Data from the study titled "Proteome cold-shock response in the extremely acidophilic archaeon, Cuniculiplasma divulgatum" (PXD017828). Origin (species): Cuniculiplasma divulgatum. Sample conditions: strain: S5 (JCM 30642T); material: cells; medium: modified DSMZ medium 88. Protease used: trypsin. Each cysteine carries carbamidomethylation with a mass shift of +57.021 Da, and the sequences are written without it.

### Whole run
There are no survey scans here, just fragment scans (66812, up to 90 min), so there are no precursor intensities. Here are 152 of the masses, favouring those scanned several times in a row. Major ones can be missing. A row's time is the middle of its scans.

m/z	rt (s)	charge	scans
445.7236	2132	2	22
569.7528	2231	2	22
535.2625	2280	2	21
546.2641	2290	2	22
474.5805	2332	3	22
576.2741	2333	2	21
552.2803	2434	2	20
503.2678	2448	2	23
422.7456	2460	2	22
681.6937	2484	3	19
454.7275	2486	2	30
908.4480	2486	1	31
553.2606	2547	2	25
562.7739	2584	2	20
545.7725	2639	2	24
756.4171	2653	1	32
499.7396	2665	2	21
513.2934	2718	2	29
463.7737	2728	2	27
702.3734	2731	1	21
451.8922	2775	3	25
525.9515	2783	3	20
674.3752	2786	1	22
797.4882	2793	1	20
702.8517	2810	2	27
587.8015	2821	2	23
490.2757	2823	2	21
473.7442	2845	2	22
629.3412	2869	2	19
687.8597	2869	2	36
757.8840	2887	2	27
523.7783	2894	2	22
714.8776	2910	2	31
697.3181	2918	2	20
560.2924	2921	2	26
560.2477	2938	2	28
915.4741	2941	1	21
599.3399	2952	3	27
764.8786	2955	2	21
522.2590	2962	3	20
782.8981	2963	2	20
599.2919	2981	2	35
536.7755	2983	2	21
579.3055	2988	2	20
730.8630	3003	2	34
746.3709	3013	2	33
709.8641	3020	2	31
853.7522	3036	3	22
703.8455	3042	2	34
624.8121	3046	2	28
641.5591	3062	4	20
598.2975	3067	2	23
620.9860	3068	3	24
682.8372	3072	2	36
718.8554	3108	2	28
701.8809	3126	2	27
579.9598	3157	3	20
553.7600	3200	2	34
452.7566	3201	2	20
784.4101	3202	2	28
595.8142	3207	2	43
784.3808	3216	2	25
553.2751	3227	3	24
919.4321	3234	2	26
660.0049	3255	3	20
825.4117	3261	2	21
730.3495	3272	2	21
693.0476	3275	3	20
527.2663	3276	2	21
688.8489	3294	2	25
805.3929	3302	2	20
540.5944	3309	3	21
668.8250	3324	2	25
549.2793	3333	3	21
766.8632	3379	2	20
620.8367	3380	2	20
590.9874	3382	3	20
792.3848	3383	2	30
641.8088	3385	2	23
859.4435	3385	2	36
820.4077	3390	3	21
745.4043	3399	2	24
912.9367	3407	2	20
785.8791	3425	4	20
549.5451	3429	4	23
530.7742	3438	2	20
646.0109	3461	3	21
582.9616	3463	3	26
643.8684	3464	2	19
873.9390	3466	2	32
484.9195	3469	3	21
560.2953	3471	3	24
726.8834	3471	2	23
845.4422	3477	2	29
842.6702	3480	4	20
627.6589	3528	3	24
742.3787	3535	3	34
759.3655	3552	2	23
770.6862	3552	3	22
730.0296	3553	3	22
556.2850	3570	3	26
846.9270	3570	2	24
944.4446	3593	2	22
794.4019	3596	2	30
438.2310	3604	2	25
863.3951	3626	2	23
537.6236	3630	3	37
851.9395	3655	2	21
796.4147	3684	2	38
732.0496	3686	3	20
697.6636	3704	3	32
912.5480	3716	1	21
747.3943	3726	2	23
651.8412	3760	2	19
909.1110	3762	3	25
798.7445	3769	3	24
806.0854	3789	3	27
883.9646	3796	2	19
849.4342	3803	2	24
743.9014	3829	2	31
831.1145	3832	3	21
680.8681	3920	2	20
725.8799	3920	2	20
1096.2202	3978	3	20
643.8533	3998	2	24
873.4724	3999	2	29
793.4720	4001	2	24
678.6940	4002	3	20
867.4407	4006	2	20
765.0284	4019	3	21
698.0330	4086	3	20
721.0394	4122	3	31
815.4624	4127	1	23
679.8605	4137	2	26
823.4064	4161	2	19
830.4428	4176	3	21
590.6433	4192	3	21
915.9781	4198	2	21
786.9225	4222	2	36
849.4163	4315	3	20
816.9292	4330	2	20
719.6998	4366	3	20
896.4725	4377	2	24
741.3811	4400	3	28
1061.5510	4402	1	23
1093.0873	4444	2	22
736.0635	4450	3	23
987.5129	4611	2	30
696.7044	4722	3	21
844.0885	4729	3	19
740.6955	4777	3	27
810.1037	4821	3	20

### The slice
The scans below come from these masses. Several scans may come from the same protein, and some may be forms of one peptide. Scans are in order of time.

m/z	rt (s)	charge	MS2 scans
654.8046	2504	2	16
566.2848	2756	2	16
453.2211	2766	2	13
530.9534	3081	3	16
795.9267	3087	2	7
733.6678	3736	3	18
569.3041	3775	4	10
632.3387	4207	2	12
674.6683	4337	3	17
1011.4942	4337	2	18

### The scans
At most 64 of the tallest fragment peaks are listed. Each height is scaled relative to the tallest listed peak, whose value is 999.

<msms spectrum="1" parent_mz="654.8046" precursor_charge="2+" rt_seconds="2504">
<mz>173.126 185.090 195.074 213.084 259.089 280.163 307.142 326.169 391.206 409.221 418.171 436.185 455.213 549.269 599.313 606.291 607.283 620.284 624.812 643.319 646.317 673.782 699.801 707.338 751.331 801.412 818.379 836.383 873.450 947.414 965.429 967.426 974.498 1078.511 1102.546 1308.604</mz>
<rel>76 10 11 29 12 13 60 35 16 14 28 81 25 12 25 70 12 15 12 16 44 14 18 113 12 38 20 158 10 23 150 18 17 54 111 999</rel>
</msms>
Possible peptides: {"ETLEETGIECK": "99%"}
Assignments: 1308.604 prec | 836.383 y7 | 965.429 y8 | 707.338 y6 | 436.185 y3 | 606.291 y5 | 307.142 y2 | 1078.511 y9 | 326.169 b3-H2O | 213.084 b2-H2O | 418.171 y3-H2O | 455.213 b4-H2O | 947.414 y8-H2O | 818.379 y7-H2O | 549.269 y4

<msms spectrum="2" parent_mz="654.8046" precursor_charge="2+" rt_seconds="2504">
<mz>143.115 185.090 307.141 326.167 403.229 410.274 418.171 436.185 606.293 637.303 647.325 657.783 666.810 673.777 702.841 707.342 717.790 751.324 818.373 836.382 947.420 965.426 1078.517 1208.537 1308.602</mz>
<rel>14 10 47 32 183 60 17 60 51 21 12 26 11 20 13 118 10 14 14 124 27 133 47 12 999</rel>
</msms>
The same precursor as scan 1 and at about the same time. The peaks in common include that scan's y2, y3, y5, y6, y7, y8 and y9.
Possible peptides: {"ETLEETGIECK": "99%"}
Assignments: 1308.602 prec | 965.426 y8 | 836.382 y7 | 707.342 y6 | 436.185 y3 | 606.293 y5 | 1078.517 y9 | 307.141 y2 | 326.167 b3-H2O | 947.420 y8-H2O | 418.171 y3-H2O | 818.373 y7-H2O

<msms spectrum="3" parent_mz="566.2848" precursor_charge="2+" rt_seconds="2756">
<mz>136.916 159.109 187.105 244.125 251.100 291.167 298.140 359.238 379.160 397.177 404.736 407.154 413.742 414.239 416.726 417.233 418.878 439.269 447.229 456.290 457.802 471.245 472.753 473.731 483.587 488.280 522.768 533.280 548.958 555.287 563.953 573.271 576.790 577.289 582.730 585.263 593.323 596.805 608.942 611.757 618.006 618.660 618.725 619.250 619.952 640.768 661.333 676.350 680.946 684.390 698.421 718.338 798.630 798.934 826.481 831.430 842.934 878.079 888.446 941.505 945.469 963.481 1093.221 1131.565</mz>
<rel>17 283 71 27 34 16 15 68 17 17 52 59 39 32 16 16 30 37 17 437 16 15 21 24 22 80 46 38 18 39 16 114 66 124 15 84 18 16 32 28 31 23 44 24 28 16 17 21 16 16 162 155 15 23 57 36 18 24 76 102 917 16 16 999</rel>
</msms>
Possible peptides: {"SVGGLDDAIER": "99%"}
Assignments: 1131.565 prec | 945.469 y9 | 718.338 y6 | 488.280 y4 | 888.446 y8 | 187.105 b2 | 522.768 y10²⁺ | 831.430 y7 | 414.239 b5 | 244.125 b3

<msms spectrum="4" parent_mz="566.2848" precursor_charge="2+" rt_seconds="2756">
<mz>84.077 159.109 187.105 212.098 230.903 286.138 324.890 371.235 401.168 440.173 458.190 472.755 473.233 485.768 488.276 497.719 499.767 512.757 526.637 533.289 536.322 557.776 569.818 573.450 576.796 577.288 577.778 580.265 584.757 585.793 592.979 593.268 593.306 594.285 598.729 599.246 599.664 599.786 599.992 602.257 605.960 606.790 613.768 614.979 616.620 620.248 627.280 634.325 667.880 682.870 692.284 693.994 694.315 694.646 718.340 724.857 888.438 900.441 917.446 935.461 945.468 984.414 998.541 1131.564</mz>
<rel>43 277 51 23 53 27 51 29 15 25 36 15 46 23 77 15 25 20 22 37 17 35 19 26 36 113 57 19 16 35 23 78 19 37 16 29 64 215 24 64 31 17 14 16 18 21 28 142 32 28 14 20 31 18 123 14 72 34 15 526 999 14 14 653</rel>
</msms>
Same precursor as scan 3 and at about the same time. Recurring here: that scan's b2, y4, y6, y8 and y9.
Possible peptides: {"SVGGLDDAIER": "90%"}
Assignments: 945.468 y9 | 1131.564 prec | 159.109 a2 | 718.340 y6 | 488.276 y4 | 888.438 y8 | 187.105 b2 | 473.233 y9²⁺ | 557.776 prec-NH3²⁺ | 286.138 int. GLD

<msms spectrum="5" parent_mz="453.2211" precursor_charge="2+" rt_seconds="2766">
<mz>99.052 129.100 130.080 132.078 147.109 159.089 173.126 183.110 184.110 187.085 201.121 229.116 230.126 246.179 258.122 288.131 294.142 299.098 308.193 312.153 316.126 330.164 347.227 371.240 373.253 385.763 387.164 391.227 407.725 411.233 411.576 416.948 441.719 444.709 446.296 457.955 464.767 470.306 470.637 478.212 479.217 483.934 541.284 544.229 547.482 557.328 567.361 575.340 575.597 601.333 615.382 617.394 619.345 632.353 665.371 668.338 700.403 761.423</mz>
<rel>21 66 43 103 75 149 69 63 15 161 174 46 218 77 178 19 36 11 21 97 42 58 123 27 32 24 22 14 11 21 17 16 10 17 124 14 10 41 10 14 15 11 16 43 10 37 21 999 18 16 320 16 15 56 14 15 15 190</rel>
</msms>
Possible peptides: {"DGNLDFPK": "90%"}
Assignments: 444.709 prec-NH3²⁺ | 601.333 y5-H2O | 619.345 y5 | 391.227 y3

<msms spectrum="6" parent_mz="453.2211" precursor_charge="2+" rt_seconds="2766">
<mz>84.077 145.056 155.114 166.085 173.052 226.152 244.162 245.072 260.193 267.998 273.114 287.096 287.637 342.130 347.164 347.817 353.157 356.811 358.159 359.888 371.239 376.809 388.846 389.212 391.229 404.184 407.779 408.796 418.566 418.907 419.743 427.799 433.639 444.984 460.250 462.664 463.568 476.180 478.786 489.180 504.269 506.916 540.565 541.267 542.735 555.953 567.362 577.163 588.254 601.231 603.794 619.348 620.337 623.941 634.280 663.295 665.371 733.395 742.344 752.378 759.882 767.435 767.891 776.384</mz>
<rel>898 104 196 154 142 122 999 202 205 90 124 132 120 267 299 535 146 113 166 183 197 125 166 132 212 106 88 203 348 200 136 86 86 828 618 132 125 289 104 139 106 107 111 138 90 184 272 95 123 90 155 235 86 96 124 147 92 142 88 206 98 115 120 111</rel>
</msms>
Possible peptides: {"DGNLDFPK": "90%"}
Assignments: 244.162 y2 | 619.348 y5 | 391.229 y3 | 173.052 b2 | 733.395 y6 | 287.096 b3 | 226.152 y2-H2O

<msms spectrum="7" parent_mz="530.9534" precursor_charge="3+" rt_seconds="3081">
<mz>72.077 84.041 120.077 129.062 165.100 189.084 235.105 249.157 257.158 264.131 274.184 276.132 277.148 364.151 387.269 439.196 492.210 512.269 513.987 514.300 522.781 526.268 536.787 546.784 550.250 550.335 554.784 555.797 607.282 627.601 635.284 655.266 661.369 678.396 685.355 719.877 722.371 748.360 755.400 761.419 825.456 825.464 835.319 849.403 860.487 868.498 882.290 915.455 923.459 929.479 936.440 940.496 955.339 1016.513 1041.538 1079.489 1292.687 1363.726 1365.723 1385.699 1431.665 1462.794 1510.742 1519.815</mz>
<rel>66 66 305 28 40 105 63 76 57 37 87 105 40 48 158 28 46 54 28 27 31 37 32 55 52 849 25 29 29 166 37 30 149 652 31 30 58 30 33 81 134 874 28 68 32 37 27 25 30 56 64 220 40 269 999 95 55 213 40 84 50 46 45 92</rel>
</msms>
Possible peptides: {"AGVAAIHIEDQELPK": "90%"}
Assignments: 1363.726 y12 | 1519.815 y14 | 1292.687 y11 | 1462.794 y13 | 554.784 y9²⁺

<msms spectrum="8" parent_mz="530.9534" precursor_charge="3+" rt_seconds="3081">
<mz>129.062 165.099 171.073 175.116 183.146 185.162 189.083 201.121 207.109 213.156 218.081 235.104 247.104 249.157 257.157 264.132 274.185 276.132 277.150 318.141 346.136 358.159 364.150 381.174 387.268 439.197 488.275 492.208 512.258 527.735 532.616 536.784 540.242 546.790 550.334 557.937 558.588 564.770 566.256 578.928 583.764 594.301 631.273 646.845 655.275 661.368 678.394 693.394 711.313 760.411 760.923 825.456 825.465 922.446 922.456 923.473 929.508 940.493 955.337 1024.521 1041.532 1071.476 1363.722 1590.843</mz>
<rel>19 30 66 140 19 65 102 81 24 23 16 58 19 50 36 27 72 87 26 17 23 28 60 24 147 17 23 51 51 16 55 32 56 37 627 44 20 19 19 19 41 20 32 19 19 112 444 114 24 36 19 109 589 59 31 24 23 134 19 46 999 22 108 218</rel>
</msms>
Possible peptides: {"AGVAAIHIEDQELPK": "60%"}
Assignments: 1590.843 prec | 1363.722 y12 | 760.411 y14²⁺ | 646.845 y11²⁺

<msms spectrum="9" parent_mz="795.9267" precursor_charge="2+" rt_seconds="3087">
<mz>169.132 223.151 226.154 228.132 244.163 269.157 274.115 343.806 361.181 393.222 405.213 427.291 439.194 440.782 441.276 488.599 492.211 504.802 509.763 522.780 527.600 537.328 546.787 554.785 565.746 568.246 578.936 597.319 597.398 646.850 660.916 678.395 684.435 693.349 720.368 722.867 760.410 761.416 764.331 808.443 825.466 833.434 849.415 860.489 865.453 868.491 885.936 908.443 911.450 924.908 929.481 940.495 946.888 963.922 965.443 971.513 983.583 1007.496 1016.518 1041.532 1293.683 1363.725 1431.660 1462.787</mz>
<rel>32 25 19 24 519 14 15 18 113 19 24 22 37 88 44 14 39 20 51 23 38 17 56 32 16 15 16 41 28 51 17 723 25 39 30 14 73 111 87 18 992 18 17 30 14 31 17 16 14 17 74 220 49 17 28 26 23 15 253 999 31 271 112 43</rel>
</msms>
Same neutral mass as scan 7, at another charge and at about the same time. Recurring here: scan 7's y9²⁺, y12 and y13.
Possible peptides: {"AGVAAIHIEDQELPK": "99%"}
Assignments: 244.163 y2 | 1363.725 y12 | 760.410 y14²⁺ | 646.850 y11²⁺ | 1462.787 y13 | 597.319 y5-NH3 | 554.785 y9²⁺ | 971.513 y8 | 228.132 b3 | 226.154 y2-H2O | 722.867 b14²⁺

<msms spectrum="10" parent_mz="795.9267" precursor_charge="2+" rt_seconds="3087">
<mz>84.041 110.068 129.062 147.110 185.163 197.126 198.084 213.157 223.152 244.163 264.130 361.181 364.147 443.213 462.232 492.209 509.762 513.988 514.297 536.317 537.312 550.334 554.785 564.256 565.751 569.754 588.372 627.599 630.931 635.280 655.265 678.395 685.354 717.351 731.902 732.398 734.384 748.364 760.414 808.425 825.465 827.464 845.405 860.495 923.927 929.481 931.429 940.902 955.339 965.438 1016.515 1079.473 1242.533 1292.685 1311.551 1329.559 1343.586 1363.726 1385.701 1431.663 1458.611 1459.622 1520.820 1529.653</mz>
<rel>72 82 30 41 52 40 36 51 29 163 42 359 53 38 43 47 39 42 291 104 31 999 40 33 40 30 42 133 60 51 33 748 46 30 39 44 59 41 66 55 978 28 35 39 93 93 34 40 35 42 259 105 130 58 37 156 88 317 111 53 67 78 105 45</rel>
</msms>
Same precursor as scan 9 and at about the same time. Shared peaks include scan 9's y2, y9²⁺, y12 and y14²⁺.
Possible peptides: {"AGVAAIHIEDQELPK": "90%"}
Assignments: 1363.726 y12 | 244.163 y2 | 760.414 y14²⁺ | 1292.685 y11 | 732.398 y13²⁺ isotope | 147.110 y1 | 554.785 y9²⁺ | 731.902 y13²⁺

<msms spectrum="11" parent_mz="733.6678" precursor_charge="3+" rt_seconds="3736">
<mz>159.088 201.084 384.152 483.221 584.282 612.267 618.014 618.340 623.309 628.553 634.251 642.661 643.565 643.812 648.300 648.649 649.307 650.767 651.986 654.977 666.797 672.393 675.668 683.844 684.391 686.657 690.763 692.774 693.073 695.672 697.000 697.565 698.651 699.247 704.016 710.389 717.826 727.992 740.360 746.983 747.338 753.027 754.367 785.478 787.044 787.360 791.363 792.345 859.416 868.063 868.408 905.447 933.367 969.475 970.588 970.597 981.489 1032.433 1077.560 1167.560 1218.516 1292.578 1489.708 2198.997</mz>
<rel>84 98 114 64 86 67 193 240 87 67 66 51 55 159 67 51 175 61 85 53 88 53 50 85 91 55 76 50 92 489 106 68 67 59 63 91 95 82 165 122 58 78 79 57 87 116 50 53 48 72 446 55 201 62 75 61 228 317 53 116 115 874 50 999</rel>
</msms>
Possible peptides: {"TSDEHEAYVWLNYDESLK": "90%"}
Assignments: 2198.997 prec | 868.408 y7 | 1032.433 b9 | 981.489 y8 | 933.367 b8 | 1167.560 y9 | 1218.516 b10 | 584.282 y9²⁺ | 727.992 prec-NH3³⁺ | 754.367 y6 | 699.247 b6

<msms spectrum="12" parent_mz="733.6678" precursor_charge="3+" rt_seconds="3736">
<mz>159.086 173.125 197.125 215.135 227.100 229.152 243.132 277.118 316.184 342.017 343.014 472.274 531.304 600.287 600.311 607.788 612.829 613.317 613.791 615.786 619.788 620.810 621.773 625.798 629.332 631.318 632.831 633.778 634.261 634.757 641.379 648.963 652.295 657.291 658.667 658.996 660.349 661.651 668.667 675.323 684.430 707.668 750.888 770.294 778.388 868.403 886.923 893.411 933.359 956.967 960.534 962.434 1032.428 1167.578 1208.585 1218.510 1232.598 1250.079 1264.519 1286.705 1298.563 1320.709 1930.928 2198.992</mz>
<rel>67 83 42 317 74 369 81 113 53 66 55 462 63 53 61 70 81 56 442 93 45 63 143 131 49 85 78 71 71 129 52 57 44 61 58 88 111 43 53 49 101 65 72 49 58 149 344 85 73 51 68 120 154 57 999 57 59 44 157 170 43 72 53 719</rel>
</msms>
The same precursor as scan 11 and at about the same time. Shared peaks include that scan's b8, b9, b10, y7 and y9.
Possible peptides: {"TSDEHEAYVWLNYDESLK": "90%"}
Assignments: 2198.992 prec | 1032.428 b9 | 868.403 y7 | 933.359 b8 | 657.291 b11-H2O²⁺ | 1167.578 y9 | 1218.510 b10 | 770.294 b7

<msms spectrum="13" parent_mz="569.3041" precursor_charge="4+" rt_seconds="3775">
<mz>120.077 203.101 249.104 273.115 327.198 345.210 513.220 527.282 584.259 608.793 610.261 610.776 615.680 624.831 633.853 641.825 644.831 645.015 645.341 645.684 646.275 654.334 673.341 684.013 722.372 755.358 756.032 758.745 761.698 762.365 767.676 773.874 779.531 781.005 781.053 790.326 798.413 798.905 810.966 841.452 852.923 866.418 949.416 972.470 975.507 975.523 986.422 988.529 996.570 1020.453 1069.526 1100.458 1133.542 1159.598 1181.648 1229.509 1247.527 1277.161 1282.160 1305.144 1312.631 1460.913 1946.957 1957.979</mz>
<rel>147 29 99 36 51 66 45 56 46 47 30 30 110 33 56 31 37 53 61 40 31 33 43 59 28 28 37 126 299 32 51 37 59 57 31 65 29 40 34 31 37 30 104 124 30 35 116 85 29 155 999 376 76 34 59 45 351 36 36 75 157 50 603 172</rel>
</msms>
Possible peptides: no peptide assigned

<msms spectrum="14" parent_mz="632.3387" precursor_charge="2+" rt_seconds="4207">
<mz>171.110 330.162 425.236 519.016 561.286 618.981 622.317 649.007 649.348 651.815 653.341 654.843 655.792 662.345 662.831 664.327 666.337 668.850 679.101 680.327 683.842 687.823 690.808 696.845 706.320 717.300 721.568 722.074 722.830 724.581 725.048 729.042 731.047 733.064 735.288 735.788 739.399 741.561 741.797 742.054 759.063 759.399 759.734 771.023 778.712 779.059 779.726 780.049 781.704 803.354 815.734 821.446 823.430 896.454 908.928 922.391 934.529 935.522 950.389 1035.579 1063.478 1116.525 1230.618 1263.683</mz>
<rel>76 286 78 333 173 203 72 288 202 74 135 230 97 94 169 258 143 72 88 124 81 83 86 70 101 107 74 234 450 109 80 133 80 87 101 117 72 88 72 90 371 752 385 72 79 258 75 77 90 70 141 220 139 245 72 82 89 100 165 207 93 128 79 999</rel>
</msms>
Possible peptides: {"DLTLFLGEVEK": "90%"}
Assignments: 1263.683 prec | 330.162 b3 | 821.446 y7 | 1035.579 y9 | 561.286 y5 | 934.529 y8 | 425.236 b4-H2O

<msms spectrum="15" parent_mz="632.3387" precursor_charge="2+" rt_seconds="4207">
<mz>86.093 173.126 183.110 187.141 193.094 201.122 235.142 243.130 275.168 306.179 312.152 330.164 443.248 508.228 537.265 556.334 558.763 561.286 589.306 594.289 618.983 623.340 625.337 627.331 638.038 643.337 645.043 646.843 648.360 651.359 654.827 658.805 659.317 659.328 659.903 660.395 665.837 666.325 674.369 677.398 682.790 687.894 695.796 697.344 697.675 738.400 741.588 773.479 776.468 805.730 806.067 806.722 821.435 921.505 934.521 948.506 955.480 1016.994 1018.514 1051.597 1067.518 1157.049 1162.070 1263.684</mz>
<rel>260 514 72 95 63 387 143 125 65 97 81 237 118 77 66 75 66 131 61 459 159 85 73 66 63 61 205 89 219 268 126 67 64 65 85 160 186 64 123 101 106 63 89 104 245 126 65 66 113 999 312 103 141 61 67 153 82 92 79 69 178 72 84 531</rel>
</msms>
Same precursor as scan 14 and at about the same time. Recurring here: scan 14's b3, y5, y7 and y8.
Possible peptides: {"DLTLFLGEVEK": "90%"}
Assignments: 1263.684 prec | 201.122 a2 | 330.164 b3 | 821.435 y7 | 561.286 y5 | 674.369 y6 | 443.248 b4 | 623.340 prec-H2O²⁺ | 312.152 b3-H2O | 934.521 y8

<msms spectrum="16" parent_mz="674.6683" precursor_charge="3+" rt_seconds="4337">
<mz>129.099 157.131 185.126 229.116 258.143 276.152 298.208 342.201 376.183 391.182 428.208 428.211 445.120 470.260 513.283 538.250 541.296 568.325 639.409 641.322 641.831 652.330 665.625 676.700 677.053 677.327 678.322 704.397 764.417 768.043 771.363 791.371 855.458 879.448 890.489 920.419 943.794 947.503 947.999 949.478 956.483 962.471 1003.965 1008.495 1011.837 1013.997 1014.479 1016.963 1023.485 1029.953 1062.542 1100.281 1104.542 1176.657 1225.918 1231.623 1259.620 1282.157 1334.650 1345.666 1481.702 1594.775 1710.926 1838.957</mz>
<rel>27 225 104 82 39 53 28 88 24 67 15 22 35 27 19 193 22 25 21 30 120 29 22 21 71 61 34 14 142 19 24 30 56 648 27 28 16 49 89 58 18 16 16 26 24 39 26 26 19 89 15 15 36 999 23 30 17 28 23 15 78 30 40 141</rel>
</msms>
Possible peptides: {"AGADIIFTEALENPEEFR": "90%"}
Assignments: 1481.702 y12 | 677.327 y5 | 1104.542 y9 | 791.371 y6 | 1231.623 b12 | 1594.775 y13 | 920.419 y7 | 541.296 b6 | 428.211 b5 | 1345.666 b13

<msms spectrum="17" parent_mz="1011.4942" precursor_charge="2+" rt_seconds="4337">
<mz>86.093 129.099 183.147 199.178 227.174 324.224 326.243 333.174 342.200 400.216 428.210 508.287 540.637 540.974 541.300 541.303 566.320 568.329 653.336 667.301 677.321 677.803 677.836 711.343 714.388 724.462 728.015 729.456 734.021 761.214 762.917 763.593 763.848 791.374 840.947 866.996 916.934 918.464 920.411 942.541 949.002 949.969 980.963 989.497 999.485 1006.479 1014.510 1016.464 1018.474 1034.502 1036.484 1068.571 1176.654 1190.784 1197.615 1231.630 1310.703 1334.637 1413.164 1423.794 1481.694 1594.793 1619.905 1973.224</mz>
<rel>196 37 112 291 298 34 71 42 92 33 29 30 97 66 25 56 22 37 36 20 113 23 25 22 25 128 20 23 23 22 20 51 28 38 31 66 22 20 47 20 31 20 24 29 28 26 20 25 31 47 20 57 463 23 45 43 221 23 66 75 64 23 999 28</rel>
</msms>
Same neutral mass as scan 16, in a different charge state and at about the same time. Recurring here: scan 16's b5, b6, b12, y5, y6, y7, y12 and y13.
Possible peptides: {"AGADIIFTEALENPEEFR": "90%"}
Assignments: 677.321 y5 | 1481.694 y12 | 920.411 y7 | 1231.630 b12 | 791.374 y6 | 989.497 b10 | 428.210 b5 | 541.300 b6 | 1016.464 y8-NH3 | 1334.637 y11 | 1594.793 y13 | 918.464 b9

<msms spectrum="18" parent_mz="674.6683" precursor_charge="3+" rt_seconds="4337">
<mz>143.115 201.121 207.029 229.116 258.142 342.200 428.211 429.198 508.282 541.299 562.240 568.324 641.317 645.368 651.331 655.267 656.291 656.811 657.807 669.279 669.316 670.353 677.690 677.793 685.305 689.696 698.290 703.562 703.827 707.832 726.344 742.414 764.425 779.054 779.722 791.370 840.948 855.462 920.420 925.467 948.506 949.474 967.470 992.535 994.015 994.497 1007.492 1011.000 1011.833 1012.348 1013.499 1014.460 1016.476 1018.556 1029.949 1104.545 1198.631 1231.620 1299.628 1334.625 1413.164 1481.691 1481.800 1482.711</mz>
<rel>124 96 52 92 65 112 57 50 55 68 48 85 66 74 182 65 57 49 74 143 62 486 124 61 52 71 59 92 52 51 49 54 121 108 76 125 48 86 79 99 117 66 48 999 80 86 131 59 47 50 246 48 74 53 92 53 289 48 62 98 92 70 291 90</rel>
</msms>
The same precursor as scan 16 and at about the same time. The peaks in common include scan 16's b5, b6, b12, y6, y7, y9 and y12.
Possible peptides: {"AGADIIFTEALENPEEFR": "90%"}
Assignments: 670.353 b7-H2O | 791.370 y6 | 1334.625 y11 | 920.420 y7 | 1016.476 y8-NH3 | 1481.691 y12 | 541.299 b6 | 428.211 b5 | 1104.545 y9 | 967.470 y17-NH3²⁺ | 1231.620 b12

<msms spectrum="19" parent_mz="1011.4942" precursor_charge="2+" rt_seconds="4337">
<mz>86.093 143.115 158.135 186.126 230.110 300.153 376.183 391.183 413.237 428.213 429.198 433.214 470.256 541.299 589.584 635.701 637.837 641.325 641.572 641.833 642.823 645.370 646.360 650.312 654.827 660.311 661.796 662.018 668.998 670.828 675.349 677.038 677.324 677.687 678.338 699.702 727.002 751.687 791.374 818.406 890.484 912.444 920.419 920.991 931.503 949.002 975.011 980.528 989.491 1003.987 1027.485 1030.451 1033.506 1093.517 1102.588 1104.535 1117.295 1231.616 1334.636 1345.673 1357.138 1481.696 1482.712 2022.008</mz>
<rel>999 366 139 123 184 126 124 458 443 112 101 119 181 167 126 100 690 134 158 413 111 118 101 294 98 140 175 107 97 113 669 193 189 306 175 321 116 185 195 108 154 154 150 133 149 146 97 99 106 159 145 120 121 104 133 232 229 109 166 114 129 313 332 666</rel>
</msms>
Same precursor as scan 17 and at about the same time. Recurring here: that scan's b6, b10, b12, y5, y6, y7, y11 and y12.
Possible peptides: {"AGADIIFTEALENPEEFR": "90%"}
Assignments: 1482.712 y12 isotope | 1481.696 y12 | 1104.535 y9 | 791.374 y6 | 677.324 y5 | 541.299 b6 | 1334.636 y11 | 920.419 y7 | 660.311 y5-NH3 | 1102.588 b11 | 1033.506 y8 | 433.214 y3-H2O | 1345.673 b13 | 428.213 b5 | 1231.616 b12 | 989.491 b10

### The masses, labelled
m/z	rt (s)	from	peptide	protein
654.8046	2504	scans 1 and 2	ETLEETGIECK	Bis(5'-nucleosyl)-tetraphosphatase [asymmetrical] (A0A1N5T5B8)
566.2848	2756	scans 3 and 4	SVGGLDDAIER	Methylisocitrate lyase (A0A1N5VT47)
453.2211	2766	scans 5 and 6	DGNLDFPK	Bis(5'-nucleosyl)-tetraphosphatase [asymmetrical] (A0A1N5T5B8)
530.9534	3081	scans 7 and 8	AGVAAIHIEDQELPK	Methylisocitrate lyase (A0A1N5VT47)
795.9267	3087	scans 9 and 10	AGVAAIHIEDQELPK	Methylisocitrate lyase (A0A1N5VT47)
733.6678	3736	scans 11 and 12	TSDEHEAYVWLNYDESLK	Bis(5'-nucleosyl)-tetraphosphatase [asymmetrical] (A0A1N5T5B8)
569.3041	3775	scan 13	unlabelled	-
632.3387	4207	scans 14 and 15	DLTLFLGEVEK	Bis(5'-nucleosyl)-tetraphosphatase [asymmetrical] (A0A1N5T5B8)
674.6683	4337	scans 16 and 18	AGADIIFTEALENPEEFR	Methylisocitrate lyase (A0A1N5VT47)
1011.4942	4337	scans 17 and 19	AGADIIFTEALENPEEFR	Methylisocitrate lyase (A0A1N5VT47)

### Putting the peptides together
- Scans 1, 2, 5, 6, 11, 12, 14 and 15: 4 peptides of Bis(5'-nucleosyl)-tetraphosphatase [asymmetrical] (CPM_0431, A0A1N5T5B8). These scans cover residues 27-34, 50-60, 83-93 and 99-116 of its 143 residues.
- Scans 3, 4, 7, 9, 10, 16, 17, 18 and 19: 3 peptides of Methylisocitrate lyase (CSP5_1500, A0A1N5VT47). These scans cover residues 109-123, 165-175 and 182-199 of its 297 residues. Scan 8 may belong here too.